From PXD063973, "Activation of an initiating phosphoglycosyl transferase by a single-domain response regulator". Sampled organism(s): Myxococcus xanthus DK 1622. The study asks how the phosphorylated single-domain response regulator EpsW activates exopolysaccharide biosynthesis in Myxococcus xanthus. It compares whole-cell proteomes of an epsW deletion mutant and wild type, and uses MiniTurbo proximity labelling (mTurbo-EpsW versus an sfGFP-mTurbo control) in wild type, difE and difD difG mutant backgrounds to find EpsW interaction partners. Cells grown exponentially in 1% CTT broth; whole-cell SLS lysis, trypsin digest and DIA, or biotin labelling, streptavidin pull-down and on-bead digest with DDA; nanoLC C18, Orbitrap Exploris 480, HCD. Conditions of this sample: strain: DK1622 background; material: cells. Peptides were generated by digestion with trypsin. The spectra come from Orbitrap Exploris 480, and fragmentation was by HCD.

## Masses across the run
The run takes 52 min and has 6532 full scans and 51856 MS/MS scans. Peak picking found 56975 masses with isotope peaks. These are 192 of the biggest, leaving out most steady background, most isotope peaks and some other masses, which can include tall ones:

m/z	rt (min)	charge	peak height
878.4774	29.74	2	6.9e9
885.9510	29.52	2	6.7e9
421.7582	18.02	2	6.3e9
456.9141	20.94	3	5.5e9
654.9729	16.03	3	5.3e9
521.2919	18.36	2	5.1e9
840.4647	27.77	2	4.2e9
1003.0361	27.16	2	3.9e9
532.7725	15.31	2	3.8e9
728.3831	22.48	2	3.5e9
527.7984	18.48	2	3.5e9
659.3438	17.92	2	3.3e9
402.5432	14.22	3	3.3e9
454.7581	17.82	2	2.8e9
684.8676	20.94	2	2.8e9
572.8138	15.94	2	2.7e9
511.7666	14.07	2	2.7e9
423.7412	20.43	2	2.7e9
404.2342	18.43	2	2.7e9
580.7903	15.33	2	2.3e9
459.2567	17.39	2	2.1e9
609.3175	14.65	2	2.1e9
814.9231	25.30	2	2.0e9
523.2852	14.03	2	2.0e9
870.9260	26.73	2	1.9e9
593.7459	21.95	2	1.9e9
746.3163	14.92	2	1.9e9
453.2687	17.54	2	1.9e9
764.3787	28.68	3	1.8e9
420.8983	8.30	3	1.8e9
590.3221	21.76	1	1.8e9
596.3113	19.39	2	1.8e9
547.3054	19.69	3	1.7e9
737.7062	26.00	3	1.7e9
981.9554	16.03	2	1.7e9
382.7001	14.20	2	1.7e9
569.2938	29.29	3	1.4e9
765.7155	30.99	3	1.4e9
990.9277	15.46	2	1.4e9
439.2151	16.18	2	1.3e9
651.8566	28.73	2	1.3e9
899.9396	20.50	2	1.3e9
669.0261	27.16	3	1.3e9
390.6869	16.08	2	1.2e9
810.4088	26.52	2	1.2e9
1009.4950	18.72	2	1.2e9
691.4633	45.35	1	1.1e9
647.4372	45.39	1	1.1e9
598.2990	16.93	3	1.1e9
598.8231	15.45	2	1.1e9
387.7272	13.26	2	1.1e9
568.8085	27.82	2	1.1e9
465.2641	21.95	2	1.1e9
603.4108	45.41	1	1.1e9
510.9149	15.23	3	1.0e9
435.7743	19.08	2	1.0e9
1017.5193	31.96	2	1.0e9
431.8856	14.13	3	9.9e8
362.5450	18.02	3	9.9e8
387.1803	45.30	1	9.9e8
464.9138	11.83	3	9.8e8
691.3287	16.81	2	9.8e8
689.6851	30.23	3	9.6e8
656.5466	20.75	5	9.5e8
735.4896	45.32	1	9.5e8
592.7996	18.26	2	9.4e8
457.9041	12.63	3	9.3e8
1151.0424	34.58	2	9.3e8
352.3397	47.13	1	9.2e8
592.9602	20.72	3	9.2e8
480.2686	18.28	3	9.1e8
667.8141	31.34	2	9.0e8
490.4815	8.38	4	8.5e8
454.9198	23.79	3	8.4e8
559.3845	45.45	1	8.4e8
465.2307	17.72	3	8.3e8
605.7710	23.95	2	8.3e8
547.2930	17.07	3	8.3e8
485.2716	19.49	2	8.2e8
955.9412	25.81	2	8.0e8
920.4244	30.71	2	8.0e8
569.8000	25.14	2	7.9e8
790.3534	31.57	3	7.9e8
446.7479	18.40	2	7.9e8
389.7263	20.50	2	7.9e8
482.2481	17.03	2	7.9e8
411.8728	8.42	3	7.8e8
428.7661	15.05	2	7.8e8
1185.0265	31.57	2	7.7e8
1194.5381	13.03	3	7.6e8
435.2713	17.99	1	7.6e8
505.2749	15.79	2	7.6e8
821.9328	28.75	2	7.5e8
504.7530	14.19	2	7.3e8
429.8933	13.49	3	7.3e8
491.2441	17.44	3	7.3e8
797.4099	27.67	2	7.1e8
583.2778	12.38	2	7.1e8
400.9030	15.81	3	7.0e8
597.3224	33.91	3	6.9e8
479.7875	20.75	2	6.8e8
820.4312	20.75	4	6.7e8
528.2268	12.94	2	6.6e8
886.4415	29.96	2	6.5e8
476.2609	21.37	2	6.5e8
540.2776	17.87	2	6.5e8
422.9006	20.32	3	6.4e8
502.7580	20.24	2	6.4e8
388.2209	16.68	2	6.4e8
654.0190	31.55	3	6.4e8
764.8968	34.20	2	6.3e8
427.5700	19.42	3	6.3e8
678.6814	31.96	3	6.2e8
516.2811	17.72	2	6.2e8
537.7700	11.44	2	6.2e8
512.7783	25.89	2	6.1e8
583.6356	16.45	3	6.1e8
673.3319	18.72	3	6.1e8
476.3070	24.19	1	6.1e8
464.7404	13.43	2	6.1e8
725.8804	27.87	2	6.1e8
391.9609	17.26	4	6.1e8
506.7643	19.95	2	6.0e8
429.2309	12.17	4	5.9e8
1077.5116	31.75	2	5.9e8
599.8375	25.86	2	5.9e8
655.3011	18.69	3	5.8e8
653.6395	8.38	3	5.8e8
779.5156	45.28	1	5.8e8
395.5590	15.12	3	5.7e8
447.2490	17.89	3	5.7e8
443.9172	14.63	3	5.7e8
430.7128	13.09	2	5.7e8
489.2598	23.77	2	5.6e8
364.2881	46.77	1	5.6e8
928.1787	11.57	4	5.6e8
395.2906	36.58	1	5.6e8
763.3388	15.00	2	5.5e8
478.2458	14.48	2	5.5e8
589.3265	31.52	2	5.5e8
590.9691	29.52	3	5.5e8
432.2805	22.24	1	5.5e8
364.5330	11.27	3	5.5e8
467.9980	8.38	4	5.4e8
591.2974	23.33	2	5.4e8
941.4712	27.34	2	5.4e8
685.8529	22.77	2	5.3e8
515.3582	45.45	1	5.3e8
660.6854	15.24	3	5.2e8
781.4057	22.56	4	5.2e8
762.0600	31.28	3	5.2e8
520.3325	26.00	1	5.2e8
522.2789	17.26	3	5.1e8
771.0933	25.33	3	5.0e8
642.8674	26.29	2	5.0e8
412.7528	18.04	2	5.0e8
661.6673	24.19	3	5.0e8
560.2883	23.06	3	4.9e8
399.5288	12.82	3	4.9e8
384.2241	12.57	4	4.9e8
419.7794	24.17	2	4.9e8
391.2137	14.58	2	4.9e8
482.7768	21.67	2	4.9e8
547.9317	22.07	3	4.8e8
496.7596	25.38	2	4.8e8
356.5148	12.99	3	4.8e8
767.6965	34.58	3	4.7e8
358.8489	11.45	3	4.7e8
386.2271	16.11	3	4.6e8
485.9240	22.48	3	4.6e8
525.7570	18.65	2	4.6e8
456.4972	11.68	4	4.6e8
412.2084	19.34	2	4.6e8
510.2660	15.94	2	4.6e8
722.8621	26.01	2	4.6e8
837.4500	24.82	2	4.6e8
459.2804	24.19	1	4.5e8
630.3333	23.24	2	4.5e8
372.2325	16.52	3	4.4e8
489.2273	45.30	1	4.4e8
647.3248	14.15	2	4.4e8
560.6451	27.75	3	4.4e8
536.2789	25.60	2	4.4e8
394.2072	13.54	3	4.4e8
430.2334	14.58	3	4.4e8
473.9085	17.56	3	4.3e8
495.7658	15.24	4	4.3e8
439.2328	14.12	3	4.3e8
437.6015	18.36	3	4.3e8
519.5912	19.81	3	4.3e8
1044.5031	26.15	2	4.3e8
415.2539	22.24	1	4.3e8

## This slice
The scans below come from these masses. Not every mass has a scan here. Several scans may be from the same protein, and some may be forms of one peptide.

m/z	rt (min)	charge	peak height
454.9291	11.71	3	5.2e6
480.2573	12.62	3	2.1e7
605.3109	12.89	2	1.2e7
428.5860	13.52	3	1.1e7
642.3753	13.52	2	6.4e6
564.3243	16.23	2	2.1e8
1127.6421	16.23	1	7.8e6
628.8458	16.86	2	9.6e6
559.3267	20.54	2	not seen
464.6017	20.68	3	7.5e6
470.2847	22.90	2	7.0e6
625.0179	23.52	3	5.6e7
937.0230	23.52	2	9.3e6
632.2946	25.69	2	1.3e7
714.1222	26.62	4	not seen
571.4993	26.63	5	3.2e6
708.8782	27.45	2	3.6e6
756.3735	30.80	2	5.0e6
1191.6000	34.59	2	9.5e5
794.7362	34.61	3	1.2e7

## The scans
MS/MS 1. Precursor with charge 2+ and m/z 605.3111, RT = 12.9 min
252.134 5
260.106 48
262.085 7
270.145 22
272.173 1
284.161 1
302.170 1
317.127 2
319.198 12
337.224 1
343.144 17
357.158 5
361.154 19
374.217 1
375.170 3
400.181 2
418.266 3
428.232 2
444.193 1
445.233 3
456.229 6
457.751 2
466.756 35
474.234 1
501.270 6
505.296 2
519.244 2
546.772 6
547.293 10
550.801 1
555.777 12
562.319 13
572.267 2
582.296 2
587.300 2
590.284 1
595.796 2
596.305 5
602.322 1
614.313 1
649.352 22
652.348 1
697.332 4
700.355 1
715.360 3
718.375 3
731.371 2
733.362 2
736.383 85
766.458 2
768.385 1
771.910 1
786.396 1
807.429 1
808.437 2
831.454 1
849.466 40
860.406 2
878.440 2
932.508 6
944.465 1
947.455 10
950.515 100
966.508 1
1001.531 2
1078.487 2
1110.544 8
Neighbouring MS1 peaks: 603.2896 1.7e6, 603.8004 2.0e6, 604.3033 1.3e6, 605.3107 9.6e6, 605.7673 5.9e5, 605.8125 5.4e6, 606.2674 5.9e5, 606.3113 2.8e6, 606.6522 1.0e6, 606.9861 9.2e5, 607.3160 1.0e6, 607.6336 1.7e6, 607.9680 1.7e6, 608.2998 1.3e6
Candidates: {"VC(+57.02)TISSGSVTAK": 0.99}
Annotation:
- y10, 950.52
- y8, 736.38
- b2, 260.11
- y9, 849.47
- y10-H2O++, 466.76
- y7, 649.35
- b3, 361.15
- b3-H2O, 343.14
- y6, 562.32
- y11++, 555.78
- y3, 319.20
- y11, 1110.54
- internal-C(+57.02)T, 262.09
- b4-H2O, 456.23
- y10-H2O, 932.51
- y11-H2O++, 546.77
- precursor-H2O++, 596.31
- internal-C(+57.02)TI-H2O, 357.16
- y4, 418.27
- internal-C(+57.02)TI, 375.17
- y8-H2O, 718.38
- y5, 505.30
- y3-NH3, 302.17
- y9-H2O, 831.45
- b4, 474.23

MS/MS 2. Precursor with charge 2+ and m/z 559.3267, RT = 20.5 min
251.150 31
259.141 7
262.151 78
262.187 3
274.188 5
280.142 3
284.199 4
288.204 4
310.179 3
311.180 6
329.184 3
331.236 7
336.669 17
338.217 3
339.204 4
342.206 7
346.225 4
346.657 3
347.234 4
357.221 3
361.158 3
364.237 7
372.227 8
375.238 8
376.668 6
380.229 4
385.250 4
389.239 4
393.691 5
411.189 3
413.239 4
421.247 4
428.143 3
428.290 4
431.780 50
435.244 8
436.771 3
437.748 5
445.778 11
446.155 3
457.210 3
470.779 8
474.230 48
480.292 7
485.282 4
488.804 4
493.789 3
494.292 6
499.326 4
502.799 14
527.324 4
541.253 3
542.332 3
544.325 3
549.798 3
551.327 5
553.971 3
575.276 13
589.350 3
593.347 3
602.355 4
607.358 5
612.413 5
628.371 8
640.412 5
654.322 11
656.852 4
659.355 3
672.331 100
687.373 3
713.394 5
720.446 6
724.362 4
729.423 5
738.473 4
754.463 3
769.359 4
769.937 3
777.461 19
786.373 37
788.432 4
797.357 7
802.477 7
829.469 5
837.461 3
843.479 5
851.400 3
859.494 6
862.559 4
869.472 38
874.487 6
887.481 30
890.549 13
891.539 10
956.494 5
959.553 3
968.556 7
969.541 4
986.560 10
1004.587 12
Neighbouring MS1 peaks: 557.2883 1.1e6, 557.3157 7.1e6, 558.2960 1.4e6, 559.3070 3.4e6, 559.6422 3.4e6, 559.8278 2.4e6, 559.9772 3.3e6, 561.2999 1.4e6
Candidates: {"KVTVAETGTVL": 0.70}
Annotation:
- b9-H2O, 869.47
- b9, 887.48
- b10, 986.56
- b6, 628.37
- b9-H2O++, 435.24
- b10-H2O, 968.56
- a9, 859.49
- b7, 729.42
- y4, 389.24
- b5, 499.33
- b10-NH3, 969.54
- b4, 428.29
- b10++, 493.79

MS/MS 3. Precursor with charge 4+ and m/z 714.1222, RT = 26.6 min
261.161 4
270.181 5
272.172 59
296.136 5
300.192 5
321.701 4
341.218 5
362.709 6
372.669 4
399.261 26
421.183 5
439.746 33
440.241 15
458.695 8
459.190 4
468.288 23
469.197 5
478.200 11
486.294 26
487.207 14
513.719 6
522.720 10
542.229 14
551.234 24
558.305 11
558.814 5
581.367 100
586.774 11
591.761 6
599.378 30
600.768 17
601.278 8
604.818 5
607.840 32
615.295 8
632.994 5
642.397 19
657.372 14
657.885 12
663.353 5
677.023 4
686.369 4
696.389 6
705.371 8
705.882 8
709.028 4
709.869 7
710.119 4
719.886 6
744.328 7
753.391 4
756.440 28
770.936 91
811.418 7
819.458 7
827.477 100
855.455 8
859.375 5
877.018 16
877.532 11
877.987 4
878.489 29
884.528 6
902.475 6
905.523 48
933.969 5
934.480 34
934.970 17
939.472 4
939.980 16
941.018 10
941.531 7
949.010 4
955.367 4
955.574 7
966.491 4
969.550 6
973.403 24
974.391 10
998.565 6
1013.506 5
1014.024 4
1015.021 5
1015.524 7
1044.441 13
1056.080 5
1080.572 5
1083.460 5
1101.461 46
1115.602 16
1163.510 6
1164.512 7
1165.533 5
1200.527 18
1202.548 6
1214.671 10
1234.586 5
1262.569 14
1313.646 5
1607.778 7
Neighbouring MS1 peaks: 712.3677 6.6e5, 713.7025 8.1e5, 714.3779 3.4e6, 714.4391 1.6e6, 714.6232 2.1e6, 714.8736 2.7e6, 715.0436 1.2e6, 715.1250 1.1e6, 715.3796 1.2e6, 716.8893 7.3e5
Candidates: {"TGHATFEDGGAGVILNVVC(+57.02)AKPNELKR": 0.98}
Annotation:
- y14++, 827.48
- y13++, 770.94
- y16++, 905.52
- b12, 1101.46
- y10++, 607.84
- y6, 756.44
- b12++, 551.23
- b10, 973.40
- b13, 1200.53
- b13++, 600.77
- y15++, 877.02
- y9, 1115.60
- y11++, 657.37
- b12-H2O++, 542.23
- b10++, 487.21
- b11, 1044.44
- y9++, 558.31
- b10-H2O++, 478.20
- b11++, 522.72
- y10, 1214.67
- y12-NH3++, 705.88
- b6, 615.30
- b9++, 458.70
- y8, 955.57
- b7, 744.33
- precursor-NH3++++, 709.87
- y7, 884.53
- y18++, 969.55
- b11-H2O++, 513.72
- b13-H2O++, 591.76
- b12-H2O, 1083.46
- internal-ILN, 341.22
- b3, 296.14
- b8-H2O++, 421.18
- internal-GVI, 270.18
- precursor-NH3++++ M+1, 710.12
- b7++, 372.67

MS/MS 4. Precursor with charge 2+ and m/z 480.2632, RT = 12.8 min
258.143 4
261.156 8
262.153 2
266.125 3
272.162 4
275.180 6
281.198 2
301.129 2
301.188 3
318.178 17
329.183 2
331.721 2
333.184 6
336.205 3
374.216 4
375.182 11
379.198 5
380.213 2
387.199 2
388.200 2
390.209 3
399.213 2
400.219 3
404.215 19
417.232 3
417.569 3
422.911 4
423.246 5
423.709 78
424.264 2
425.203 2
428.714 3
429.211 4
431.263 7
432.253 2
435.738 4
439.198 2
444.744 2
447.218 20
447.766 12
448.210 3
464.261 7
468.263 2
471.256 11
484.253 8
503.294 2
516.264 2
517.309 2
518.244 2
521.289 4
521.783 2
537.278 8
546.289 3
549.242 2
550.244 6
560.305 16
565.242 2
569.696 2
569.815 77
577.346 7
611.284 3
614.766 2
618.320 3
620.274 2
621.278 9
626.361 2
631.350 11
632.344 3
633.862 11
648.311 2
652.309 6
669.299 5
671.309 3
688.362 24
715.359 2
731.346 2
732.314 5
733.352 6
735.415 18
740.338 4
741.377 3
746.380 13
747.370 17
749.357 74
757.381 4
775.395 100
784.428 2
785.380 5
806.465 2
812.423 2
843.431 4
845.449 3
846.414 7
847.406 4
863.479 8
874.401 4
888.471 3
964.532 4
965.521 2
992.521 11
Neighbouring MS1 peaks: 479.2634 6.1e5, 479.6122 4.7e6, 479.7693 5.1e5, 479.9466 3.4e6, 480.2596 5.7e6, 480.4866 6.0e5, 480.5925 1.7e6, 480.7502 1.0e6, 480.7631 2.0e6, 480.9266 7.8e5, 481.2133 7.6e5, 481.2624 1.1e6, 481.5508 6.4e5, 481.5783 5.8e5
Candidates: {"ALSGAIEGGGK": 0.99}
Annotation:
- y9, 775.40
- y8, 688.36
- y5, 447.22
- y4, 318.18
- y6, 560.31
- y7, 631.35
- precursor-H2O++, 471.26
- y3, 261.16
- y9-H2O++, 379.20
- y5-H2O, 429.21
- b3, 272.16
- y9-H2O, 757.38
- internal-LSG, 258.14
- y10-H2O++, 435.74
- y10, 888.47
- a4, 301.19
- b5, 400.22
- y9++, 388.20
- b4, 329.18
- y10++, 444.74
Further peaks fit a co-eluting peptide: VVHQIIQAC(+57.02)QSR (3+), giving y2 262.15, b3 336.21, y3 390.21, b4 464.26, y4 550.24, b5 577.35, y5 621.28

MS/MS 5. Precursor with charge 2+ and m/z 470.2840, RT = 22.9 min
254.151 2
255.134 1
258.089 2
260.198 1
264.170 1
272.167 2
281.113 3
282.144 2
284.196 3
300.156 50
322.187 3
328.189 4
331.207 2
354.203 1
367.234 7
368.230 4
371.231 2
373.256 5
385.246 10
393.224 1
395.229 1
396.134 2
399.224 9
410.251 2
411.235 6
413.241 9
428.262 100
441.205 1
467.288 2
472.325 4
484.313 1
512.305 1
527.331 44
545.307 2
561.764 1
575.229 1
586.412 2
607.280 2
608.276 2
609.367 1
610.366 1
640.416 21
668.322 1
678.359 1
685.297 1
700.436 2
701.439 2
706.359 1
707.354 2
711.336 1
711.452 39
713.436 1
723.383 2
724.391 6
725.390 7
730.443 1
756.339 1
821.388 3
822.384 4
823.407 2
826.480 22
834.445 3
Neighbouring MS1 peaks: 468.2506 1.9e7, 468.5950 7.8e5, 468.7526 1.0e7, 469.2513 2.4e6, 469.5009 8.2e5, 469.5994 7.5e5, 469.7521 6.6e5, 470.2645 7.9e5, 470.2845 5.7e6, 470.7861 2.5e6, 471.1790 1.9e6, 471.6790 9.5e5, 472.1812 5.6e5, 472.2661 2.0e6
Candidates: {"LDALVPVGR": 0.99}
Annotation:
- y4, 428.26
- b3, 300.16
- y5, 527.33
- y7, 711.45
- y8, 826.48
- y6, 640.42
- a4, 385.25
- b4, 413.24
- internal-DALV, 399.22
- y4-NH3, 411.24
- internal-ALV, 284.20
- internal-PVG, 254.15
- y4-H2O, 410.25
- b3-H2O, 282.14
- y3, 331.21
- b5, 512.31
- y5++, 264.17
- b4-H2O, 395.23
- a5, 484.31
- b6, 609.37

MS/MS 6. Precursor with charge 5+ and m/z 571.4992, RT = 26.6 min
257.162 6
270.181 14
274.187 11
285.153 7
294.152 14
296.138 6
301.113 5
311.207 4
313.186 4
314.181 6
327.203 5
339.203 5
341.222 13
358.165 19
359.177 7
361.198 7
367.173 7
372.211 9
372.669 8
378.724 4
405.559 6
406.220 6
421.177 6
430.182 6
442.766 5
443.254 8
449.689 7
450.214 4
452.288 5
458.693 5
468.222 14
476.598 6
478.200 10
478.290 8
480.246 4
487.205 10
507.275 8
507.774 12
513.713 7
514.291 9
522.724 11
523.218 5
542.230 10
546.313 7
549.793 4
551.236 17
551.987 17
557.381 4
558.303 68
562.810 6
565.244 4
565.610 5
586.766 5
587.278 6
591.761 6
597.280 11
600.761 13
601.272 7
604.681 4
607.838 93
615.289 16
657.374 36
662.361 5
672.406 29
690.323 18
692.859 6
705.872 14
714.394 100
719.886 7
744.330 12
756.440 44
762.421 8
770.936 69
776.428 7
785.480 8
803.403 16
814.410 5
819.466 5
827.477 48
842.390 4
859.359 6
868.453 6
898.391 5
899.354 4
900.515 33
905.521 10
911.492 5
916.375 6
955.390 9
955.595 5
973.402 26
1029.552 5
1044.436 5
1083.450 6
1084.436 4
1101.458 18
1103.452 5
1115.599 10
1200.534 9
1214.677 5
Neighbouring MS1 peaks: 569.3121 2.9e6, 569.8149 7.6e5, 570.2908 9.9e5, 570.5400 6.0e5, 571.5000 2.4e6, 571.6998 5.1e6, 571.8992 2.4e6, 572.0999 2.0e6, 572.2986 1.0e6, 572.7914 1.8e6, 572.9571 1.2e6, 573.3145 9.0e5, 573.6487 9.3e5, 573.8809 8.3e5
The same neutral mass as scan 3, in a different charge state and at about the same time. The peaks in common include scan 3's y9, y9++, y10, y10++, y11++, y13++, y14++ and y16++.
Candidates: {"TGHATFEDGGAGVILNVVC(+57.02)AKPNELKR": 0.99}
Annotation:
- y12++, 714.39
- y10++, 607.84
- y13++, 770.94
- y9++, 558.30
- y14++, 827.48
- y6, 756.44
- y11++, 657.37
- b10, 973.40
- b12, 1101.46
- b12++, 551.24
- y14+++, 551.99
- b6, 615.29
- internal-GVI, 270.18
- y12-NH3++, 705.87
- b5, 468.22
- b13++, 600.76
- b7, 744.33
- b6-H2O, 597.28
- b11++, 522.72
- y9, 1115.60
- b12-H2O++, 542.23
- y16++, 905.52
- b10++, 487.21
- b10-H2O++, 478.20
- y13+++, 514.29
- b10-H2O, 955.39
- b13, 1200.53
- y13-NH3++, 762.42
- y8++, 478.29
- b7++, 372.67
- internal-VVC(+57.02), 359.18
- b4, 367.17
- b11-H2O++, 513.71
- b9-H2O++, 449.69
- b13-H2O++, 591.76
- y10+++, 405.56
- b12-H2O, 1083.45
- y12+++, 476.60
- b8++, 430.18
- b8, 859.36
- b3, 296.14
- b9, 916.38
- b8-H2O++, 421.18
- y7++, 442.77
- b11, 1044.44
- y10, 1214.68
- b9++, 458.69
- internal-LNV, 327.20
- internal-DGGA, 301.11
- y9-NH3++, 549.79
- internal-NVV, 313.19
- y6++, 378.72
- b5-H2O, 450.21

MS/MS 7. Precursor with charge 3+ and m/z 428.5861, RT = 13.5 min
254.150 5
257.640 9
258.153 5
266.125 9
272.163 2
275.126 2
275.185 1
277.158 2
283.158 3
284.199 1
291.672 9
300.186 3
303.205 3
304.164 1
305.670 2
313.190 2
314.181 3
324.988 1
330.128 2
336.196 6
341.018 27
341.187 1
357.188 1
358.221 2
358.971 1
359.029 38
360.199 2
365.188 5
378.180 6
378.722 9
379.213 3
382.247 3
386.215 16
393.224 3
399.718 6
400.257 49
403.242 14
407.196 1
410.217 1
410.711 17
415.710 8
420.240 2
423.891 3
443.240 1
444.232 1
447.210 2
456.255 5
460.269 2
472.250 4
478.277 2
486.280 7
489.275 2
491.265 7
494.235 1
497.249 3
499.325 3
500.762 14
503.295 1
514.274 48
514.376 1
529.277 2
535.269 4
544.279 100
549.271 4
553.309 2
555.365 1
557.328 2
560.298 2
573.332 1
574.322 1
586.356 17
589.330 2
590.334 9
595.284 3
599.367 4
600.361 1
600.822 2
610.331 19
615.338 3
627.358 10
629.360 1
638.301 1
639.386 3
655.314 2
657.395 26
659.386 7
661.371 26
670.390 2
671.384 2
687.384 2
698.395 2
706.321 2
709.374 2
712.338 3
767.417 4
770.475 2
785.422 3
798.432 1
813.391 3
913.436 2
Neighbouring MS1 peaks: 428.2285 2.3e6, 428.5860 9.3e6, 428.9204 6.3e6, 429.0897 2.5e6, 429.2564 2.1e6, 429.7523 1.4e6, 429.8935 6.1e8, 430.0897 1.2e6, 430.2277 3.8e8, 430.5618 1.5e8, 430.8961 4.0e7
Candidates: {"RTQQIASVPVGK": 0.99}
Annotation:
- y4, 400.26
- b4, 514.27
- y7, 657.40
- b5-NH3, 610.33
- y6, 586.36
- b3, 386.22
- b5, 627.36
- b4++, 257.64
- a4, 486.28
- b2, 258.15
- internal-PVG, 254.15
- a5, 599.37
- b7-H2O, 767.42
- y5, 499.33
- b5++, 314.18
- b4-NH3, 497.25
- b7, 785.42
- y4-H2O, 382.25
- y9+++, 300.19
- y7-H2O, 639.39
- y3, 303.21
- b6, 698.40
- y8, 770.48
- internal-IAS, 272.16
- b5-NH3++, 305.67
- a3, 358.22
- b6-NH3++, 341.19

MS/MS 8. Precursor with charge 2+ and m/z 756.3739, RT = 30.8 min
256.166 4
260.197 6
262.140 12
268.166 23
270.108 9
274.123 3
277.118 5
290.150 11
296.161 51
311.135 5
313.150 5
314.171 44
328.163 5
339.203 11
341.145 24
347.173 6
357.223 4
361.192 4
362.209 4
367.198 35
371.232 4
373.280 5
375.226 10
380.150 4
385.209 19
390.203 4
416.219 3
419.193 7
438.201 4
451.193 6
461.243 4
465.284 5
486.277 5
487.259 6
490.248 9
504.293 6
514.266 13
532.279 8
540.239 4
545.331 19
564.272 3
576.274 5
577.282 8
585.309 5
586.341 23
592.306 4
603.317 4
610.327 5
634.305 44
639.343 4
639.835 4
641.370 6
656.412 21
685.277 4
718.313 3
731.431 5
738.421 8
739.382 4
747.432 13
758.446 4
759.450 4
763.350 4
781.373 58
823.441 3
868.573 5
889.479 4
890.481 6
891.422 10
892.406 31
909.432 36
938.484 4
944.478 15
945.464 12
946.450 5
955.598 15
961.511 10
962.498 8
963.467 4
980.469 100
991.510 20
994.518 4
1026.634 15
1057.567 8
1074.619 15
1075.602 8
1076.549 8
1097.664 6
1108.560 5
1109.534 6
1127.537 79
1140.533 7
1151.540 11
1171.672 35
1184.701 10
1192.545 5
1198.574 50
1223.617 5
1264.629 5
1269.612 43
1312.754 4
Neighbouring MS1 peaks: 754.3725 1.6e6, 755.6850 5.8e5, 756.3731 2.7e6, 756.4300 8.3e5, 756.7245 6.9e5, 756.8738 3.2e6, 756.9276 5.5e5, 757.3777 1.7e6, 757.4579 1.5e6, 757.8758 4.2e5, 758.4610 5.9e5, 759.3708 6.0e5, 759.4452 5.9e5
Candidates: {"ELAAFAQFGSDLDK": 0.99}
Annotation:
- y9, 980.47
- y10, 1127.54
- y7, 781.37
- b3-H2O, 296.16
- y11, 1198.57
- b3, 314.17
- y6, 634.31
- y12, 1269.61
- y8, 909.43
- b4-H2O, 367.20
- y8-NH3, 892.41
- b4, 385.21
- b5-H2O, 514.27
- y2, 262.14
- internal-AAF, 290.15
- y3, 375.23
- y8-H2O, 891.42
- y4, 490.25
- b5, 532.28
- y5, 577.28
- internal-FAQ, 347.17
- y10-H2O, 1109.53
- b6-H2O, 585.31
- internal-LAA, 256.17
- b6, 603.32
- y10++, 564.27

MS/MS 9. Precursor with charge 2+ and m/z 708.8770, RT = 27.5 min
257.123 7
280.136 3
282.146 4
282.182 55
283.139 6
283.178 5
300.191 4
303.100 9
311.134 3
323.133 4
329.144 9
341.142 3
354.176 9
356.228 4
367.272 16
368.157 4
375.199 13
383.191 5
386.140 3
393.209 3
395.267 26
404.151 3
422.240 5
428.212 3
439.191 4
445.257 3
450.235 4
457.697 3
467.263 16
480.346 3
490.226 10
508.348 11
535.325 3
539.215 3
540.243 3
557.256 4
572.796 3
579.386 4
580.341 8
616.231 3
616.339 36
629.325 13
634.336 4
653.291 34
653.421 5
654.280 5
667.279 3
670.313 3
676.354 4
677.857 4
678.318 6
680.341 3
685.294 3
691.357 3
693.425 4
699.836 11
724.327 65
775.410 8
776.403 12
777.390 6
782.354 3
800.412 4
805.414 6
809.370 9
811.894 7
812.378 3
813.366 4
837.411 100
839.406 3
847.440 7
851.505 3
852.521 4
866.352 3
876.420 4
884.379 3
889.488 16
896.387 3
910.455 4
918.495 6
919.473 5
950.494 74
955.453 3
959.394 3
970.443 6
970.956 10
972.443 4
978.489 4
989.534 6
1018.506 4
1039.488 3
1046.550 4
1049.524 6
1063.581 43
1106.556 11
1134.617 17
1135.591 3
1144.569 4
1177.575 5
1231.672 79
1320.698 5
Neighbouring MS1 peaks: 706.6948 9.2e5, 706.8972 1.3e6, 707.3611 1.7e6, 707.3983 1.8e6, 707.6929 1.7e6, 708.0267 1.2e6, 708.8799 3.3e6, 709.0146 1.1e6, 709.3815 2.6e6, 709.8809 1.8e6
Candidates: {"GQPALILAYDAER": 0.99}
Annotation:
- y7, 837.41
- y11, 1231.67
- y8, 950.49
- y6, 724.33
- internal-PAL, 282.18
- y9, 1063.58
- y11++, 616.34
- y5, 653.29
- internal-PALI, 395.27
- y10, 1134.62
- b5, 467.26
- y3, 375.20
- internal-PALIL, 508.35
- y4, 490.23
- b4, 354.18
- b6, 580.34
- b3, 283.14
- internal-PALILA, 579.39
- b7, 693.43
- y9-NH3, 1046.55
- b5-NH3, 450.24

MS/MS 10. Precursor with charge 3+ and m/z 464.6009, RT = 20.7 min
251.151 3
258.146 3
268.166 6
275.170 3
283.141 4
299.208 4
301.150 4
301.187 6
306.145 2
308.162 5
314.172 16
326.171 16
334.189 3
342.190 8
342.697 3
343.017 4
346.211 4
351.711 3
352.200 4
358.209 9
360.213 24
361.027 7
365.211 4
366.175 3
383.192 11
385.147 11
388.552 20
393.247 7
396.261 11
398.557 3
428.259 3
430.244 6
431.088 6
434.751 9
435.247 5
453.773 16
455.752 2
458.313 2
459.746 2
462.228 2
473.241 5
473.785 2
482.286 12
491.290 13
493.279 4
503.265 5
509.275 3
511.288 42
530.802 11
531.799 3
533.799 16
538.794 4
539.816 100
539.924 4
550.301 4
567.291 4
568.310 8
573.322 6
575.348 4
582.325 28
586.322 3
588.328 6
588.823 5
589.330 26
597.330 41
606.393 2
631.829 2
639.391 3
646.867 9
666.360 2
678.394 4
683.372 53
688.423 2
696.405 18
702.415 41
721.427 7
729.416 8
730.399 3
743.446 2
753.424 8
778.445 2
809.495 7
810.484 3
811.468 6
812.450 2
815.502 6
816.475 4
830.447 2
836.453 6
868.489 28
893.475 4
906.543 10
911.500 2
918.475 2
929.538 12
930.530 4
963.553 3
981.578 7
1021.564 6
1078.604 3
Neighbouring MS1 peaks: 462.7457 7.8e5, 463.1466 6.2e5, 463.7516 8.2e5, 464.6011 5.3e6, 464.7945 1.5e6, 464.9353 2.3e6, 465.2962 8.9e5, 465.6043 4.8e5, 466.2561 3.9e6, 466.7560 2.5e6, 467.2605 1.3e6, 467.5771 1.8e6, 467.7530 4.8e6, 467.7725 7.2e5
Candidates: {"VVDPLGKPLDGKGP": 0.99}
Annotation:
- y11++, 539.82
- y7, 683.37
- internal-PLDGK, 511.29
- y12++, 597.33
- y9, 868.49
- y11+++, 360.21
- internal-DPL, 326.17
- b3, 314.17
- y10++, 491.29
- y10-H2O++, 482.29
- internal-PLGK, 396.26
- internal-DPLG, 383.19
- y4, 358.21
- y13++, 646.87
- y9++, 434.75
- y7++, 342.19
- y6-H2O, 568.31
- y10, 981.58
- y8, 811.47
- internal-PLG, 268.17
- y12-H2O++, 588.33
- y3, 301.19
- y12-NH3++, 588.82
- y5, 473.24
- internal-LGK, 299.21
- internal-DGK, 301.15
- b7-H2O++, 346.21
- y12+++, 398.56
- y6, 586.32
- y10-H2O, 963.55

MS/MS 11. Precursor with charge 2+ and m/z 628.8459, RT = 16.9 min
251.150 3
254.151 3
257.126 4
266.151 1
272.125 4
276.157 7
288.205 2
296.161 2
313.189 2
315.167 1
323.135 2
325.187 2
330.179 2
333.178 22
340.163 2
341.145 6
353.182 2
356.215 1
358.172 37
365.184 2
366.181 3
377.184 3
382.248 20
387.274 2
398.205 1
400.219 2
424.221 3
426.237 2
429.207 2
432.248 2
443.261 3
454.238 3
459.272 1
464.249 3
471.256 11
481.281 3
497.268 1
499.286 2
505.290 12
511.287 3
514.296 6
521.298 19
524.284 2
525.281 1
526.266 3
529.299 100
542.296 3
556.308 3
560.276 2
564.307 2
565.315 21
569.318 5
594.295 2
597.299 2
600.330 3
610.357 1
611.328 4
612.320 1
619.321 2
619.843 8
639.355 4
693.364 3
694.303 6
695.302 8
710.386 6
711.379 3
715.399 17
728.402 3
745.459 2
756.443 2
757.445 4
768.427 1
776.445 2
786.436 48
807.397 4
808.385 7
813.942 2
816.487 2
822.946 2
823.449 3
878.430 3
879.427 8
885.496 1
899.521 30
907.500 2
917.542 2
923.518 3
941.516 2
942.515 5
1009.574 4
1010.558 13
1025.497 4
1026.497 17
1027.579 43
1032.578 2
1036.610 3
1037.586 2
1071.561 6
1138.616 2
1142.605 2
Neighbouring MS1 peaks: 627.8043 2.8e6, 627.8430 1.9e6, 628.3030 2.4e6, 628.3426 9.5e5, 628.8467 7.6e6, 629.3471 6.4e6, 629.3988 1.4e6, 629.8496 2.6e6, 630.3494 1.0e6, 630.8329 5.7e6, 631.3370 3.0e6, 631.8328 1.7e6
Candidates: {"TQQIASVPVGKE": 0.99}
Annotation:
- y5, 529.30
- y8, 786.44
- y10, 1027.58
- b3, 358.17
- y9, 899.52
- y3, 333.18
- internal-PVGK, 382.25
- y7, 715.40
- y10-NH3, 1010.56
- y10-H2O++, 505.29
- b4, 471.26
- precursor-H2O++, 619.84
- y2, 276.16
- y10++, 514.30
- b3-NH3, 341.15
- b7-H2O, 710.39
- y11-H2O++, 569.32
- y10-H2O, 1009.57
- internal-QQ, 257.13
- internal-PVG, 254.15
- b5, 542.30
- y5-H2O, 511.29
- a4, 443.26
- b7, 728.40
- y11-NH3, 1138.62
- b3-H2O, 340.16
- internal-QIA, 313.19
- b5-H2O, 524.28
- y4, 432.25
- a3, 330.18
- internal-QIAS, 400.22
- y8-H2O, 768.43
- y3-H2O, 315.17
- y6-H2O, 610.36

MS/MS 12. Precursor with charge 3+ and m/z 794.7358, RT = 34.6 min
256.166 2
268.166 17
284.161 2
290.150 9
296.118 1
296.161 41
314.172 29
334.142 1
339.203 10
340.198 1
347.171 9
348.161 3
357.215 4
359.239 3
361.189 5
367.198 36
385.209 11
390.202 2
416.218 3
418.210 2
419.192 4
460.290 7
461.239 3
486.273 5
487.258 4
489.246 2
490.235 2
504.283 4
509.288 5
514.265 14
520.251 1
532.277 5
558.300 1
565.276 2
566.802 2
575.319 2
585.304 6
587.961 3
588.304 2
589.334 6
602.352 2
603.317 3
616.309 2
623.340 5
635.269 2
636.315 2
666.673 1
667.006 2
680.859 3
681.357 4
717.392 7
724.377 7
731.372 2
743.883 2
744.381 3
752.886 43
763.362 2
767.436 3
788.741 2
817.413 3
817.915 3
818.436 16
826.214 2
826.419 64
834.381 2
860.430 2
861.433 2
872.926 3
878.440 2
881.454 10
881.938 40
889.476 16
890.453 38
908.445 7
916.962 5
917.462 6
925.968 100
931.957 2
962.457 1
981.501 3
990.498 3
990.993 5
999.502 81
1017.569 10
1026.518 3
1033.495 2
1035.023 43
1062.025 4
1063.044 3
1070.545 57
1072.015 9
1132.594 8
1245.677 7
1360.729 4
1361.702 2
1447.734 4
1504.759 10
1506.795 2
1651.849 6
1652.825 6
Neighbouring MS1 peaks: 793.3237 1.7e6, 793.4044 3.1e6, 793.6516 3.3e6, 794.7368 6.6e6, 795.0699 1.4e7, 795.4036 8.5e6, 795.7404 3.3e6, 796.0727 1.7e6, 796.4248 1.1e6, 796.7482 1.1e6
Relative to scan 8, this peptide measures about 870.45 Da heavier. The peaks in common include that scan's b3, b4, b5 and b6. Shifted by that mass: scan 8's y2 to 1132.59 (y10 here), y3 to 1245.68 (y11 here), y4 to 1360.73 (y12 here), y5 to 1447.73 (y13 here), y6 to 1504.76 (y14 here).
Candidates: {"ELAAFAQFGSDLDKATQETLAR": 0.99}
Annotation:
- y17++, 925.97
- y18++, 999.50
- y15++, 826.42
- y20++, 1070.55
- y14++, 752.89
- y19++, 1035.02
- b3-H2O, 296.16
- y16-NH3++, 881.94
- y16++, 890.45
- b4-H2O, 367.20
- b3, 314.17
- y8, 889.48
- y7, 818.44
- b5-H2O, 514.27
- b4, 385.21
- y14, 1504.76
- y16-H2O++, 881.45
- y9, 1017.57
- internal-AAF, 290.15
- internal-FAQ, 347.17
- y10, 1132.59
- y13++, 724.38
- y6, 717.39
- y11, 1245.68
- y4, 460.29
- y15, 1651.85
- y5, 589.33
- b9-H2O, 917.46
- b6-H2O, 585.30
- y18-NH3++, 990.99
- internal-AAFA, 361.19
- y11++, 623.34
- b5, 532.28
- y17-H2O++, 916.96
- y9++, 509.29
- a5, 504.28
- y20-NH3++, 1062.03
- y12, 1360.73
- a4, 357.22
- y12++ M+1, 681.36
- y13, 1447.73
- b6, 603.32
- y12++, 680.86
- y15-NH3++, 817.92
- internal-DKAT, 416.22
- y19-NH3++, 1026.52
- y18-H2O++, 990.50
- y15-H2O++, 817.41
- y14-NH3++, 744.38
- y3, 359.24
- y14-H2O++, 743.88
- a6, 575.32
- b8, 878.44
- internal-LAA, 256.17
- y10++, 566.80
- b7, 731.37
- b8-H2O M+1, 861.43
- internal-AFAQ, 418.21
- b8-H2O, 860.43
- precursor-H2O+++, 788.74

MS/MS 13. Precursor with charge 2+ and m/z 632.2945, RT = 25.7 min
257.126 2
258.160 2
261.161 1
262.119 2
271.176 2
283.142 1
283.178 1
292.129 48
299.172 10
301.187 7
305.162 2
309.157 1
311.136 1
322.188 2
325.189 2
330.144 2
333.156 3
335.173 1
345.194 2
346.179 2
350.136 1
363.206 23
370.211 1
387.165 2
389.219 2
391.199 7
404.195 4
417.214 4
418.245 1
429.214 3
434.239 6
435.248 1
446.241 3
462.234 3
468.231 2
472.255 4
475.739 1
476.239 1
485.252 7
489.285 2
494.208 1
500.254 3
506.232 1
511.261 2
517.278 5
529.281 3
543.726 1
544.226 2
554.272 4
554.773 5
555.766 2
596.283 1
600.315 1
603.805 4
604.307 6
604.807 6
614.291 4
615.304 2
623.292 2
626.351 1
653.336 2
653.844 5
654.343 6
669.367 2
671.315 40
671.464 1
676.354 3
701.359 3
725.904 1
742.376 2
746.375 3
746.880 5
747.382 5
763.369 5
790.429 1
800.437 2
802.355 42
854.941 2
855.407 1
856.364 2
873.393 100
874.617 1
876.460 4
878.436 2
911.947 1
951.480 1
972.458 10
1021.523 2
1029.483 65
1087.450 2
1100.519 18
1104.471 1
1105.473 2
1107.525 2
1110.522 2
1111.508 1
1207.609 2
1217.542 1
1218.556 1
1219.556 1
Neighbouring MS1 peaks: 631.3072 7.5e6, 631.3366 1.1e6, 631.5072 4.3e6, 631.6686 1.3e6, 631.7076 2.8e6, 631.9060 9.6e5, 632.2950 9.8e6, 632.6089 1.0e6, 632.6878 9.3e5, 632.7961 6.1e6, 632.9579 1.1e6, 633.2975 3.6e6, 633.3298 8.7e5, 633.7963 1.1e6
Candidates: {"YAGVAMGEYFR": 0.99}
Annotation:
- y7, 873.39
- y9, 1029.48
- b3, 292.13
- y6, 802.36
- y5, 671.32
- a4, 363.21
- y10, 1100.52
- internal-AGVA, 299.17
- y8, 972.46
- y3, 485.25
- b4, 391.20
- a5, 434.24
- y4, 614.29
- b5, 462.23
- y7-NH3, 856.36
- y2, 322.19
- precursor-H2O++, 623.29
- y2-NH3, 305.16
- y4-H2O, 596.28
- internal-GEY, 350.14

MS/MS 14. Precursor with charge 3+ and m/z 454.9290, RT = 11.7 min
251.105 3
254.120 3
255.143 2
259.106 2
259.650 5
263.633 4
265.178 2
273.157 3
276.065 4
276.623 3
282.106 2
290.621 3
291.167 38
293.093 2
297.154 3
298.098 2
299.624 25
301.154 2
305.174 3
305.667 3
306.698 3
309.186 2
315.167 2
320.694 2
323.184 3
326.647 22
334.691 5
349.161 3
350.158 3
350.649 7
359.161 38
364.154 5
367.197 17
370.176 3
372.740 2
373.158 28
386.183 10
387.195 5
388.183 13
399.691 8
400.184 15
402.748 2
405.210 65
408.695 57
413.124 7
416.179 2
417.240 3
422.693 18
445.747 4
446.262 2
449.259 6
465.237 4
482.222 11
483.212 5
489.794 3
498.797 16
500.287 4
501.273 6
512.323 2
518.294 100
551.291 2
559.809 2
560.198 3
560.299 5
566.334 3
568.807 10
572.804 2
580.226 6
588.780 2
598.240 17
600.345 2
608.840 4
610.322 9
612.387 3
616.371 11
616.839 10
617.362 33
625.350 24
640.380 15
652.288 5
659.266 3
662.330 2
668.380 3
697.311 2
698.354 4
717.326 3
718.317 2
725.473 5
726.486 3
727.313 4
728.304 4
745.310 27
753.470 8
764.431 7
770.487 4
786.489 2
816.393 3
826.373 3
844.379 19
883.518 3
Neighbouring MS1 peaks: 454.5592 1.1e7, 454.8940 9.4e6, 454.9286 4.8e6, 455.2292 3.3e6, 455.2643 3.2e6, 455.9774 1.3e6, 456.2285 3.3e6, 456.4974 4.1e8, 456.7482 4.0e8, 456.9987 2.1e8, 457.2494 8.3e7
Candidates: {"IIREQIKDYGK": 0.99}
Annotation:
- y10++, 625.35
- y3, 367.20
- b8++, 498.80
- b5, 640.38
- y4, 482.22
- y10-NH3++, 616.84
- y9++, 568.81
- y5, 610.32
- b6, 753.47
- precursor-NH3+++, 449.26
- a6, 725.47
- y9-NH3++, 560.30
- b10++, 608.84
- y5-NH3++, 297.15
- b8-H2O++, 489.79
- y5++, 305.67
- y10+++, 417.24
- a5, 612.39
- y9-H2O++, 559.81
- b5++, 320.69
- b4, 512.32
Further peaks fit a co-eluting peptide: GKHC(+57.02)DFVINSGK (3+), giving y3 291.17, b3 323.18, y4 405.21, b4 483.21, y5 518.29, b5 598.24, y6 617.36, b6 745.31, y7 764.43, b7 844.38

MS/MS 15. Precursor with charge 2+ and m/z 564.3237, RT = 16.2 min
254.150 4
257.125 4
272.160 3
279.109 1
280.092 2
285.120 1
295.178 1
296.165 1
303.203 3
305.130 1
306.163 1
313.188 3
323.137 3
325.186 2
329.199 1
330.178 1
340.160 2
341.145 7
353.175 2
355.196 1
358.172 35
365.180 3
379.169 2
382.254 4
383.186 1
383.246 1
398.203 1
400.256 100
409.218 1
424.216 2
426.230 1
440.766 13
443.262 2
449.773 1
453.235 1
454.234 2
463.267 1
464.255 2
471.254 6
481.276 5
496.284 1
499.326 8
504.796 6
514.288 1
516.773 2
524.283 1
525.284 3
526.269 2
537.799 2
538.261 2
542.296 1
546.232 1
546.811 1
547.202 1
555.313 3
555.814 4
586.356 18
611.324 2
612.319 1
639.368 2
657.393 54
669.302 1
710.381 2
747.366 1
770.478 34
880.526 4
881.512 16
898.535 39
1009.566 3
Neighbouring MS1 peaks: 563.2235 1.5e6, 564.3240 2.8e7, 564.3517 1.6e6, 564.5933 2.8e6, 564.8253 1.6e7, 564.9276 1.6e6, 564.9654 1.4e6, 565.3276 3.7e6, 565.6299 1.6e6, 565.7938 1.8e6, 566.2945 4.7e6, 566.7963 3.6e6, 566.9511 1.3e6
Against scan 11, the neutral mass is about 129.04 Da lighter. The peaks in common include that scan's b3, b4 and b5. Shifted by that mass: that scan's y4 to 303.20 (y3 here), y5 to 400.26 (y4 here), y7 to 586.36 (y6 here), y8 to 657.39 (y7 here), y9 to 770.48 (y8 here).
Candidates: {"TQQIASVPVGK": 0.99}
Annotation:
- y4, 400.26
- y7, 657.39
- y9, 898.54
- b3, 358.17
- y8, 770.48
- y6, 586.36
- y9-NH3, 881.51
- y9-H2O++, 440.77
- y5, 499.33
- b3-NH3, 341.15
- y10-H2O++, 504.80
- b4, 471.25
- internal-QQ, 257.13
- internal-PVG, 254.15
- y9-H2O, 880.53
- precursor-NH3++, 555.81
- y10-NH3, 1009.57
- internal-QIA, 313.19
- y3, 303.20
- internal-IAS, 272.16
- a4, 443.26
- b3-H2O, 340.16
- b7-H2O, 710.38
- b4-NH3, 454.23
- b5, 542.30
- a3, 330.18
- y7++, 329.20
- y9++, 449.77
- internal-ASVP, 355.20
- b5-H2O, 524.28

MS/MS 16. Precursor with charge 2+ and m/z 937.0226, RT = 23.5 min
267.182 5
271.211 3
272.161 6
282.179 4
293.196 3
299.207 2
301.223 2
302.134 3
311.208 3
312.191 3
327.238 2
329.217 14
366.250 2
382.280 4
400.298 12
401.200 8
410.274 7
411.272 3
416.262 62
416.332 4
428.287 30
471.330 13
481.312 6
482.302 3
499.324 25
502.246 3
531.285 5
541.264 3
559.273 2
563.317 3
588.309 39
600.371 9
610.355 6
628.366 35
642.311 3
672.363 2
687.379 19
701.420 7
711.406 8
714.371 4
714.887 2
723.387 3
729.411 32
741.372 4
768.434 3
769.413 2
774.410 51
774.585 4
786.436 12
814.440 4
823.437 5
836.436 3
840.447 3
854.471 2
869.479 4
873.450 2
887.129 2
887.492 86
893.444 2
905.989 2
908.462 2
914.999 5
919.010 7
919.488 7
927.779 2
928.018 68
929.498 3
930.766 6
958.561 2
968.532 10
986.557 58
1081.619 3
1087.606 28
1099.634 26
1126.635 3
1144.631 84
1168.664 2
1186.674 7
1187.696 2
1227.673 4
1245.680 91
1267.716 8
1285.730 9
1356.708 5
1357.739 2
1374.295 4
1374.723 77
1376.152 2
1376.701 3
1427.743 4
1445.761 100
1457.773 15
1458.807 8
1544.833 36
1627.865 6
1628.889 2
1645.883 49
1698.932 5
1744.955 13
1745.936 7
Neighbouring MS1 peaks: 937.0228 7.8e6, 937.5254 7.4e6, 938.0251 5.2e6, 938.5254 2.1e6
Candidates: {"KVTVAETGTVLSVGDGIAR": 0.99}
Annotation:
- y15, 1445.76
- y13, 1245.68
- b9, 887.49
- y12, 1144.63
- y14, 1374.72
- precursor-H2O++, 928.02
- y4, 416.26
- b10, 986.56
- y8, 774.41
- y17, 1645.88
- y6, 588.31
- y16, 1544.83
- b6, 628.37
- b7, 729.41
- b4, 428.29
- y11, 1087.61
- b11, 1099.63
- b5, 499.32
- y7, 687.38
- b15, 1457.77
- b3, 329.22
- y18, 1744.96
- a5, 471.33
- b8, 786.44
- b10-H2O, 968.53
- b13, 1285.73
- a6, 600.37
- internal-TVAE, 401.20
- b7-H2O, 711.41
- b13-H2O, 1267.72
- a7, 701.42
- b12, 1186.67
- b4-H2O, 410.27
- b6-H2O, 610.36
- internal-TVA, 272.16
- b5-H2O, 481.31
- b17, 1627.87
- y17++, 823.44
- y14-H2O, 1356.71
- b18, 1698.93
- y5, 531.29
- y15-H2O, 1427.74
- y13-H2O, 1227.67
- b9-H2O, 869.48
- y15-H2O++, 714.37
- b17++, 814.44
- b3-NH3, 312.19
- b11-H2O, 1081.62
- b8-H2O, 768.43
- y12-H2O, 1126.64
- b3-H2O, 311.21
- b5-NH3, 482.30
- internal-AET, 302.13
- y15++, 723.39
- a3, 301.22
- b12-H2O, 1168.66
- a10, 958.56
- b8-NH3, 769.41

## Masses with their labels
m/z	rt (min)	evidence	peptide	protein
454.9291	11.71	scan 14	IIREQIKDYGK	atpA
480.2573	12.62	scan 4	ALSGAIEGGGK	DUF1449 family protein (Q1D6G3)
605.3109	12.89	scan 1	VC(+57.02)TISSGSVTAK	DUF1449 family protein (Q1D6G3)
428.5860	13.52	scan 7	RTQQIASVPVGK	atpA
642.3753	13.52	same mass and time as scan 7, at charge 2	RTQQIASVPVGK	atpA
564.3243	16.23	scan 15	TQQIASVPVGK	atpA
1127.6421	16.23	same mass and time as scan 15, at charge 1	TQQIASVPVGK	atpA
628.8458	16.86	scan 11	TQQIASVPVGKE	atpA
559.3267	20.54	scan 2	KVTVAETGTVL (uncertain)	atpA, if the peptide is right
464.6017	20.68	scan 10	VVDPLGKPLDGKGP	atpA
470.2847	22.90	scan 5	LDALVPVGR	atpA
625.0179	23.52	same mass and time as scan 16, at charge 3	KVTVAETGTVLSVGDGIAR	atpA
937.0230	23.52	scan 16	KVTVAETGTVLSVGDGIAR	atpA
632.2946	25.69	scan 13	YAGVAMGEYFR	atpA
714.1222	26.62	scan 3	TGHATFEDGGAGVILNVVC(+57.02)AKPNELKR	DUF1449 family protein (Q1D6G3)
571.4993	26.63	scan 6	TGHATFEDGGAGVILNVVC(+57.02)AKPNELKR	DUF1449 family protein (Q1D6G3)
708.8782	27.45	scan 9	GQPALILAYDAER	DUF1449 family protein (Q1D6G3)
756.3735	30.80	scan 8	ELAAFAQFGSDLDK	atpA
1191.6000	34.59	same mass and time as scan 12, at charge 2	ELAAFAQFGSDLDKATQETLAR	atpA
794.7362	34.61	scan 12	ELAAFAQFGSDLDKATQETLAR	atpA

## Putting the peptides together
- Scans 1, 3, 4, 6 and 9: 4 peptides of DUF1449 family protein (MXAN_3570, Q1D6G3). These scans cover residues 239-249 and 392-443 of its 478 residues.
- Scans 5, 7, 8, 10, 11, 12, 13, 14, 15 and 16: 10 peptides of ATP synthase subunit alpha (atpA, Q1CWT2). These scans cover residues 11-40, 90-102, 107-120, 153-161, 240-250 and 391-412 of its 515 residues. Scan 2 may belong here too.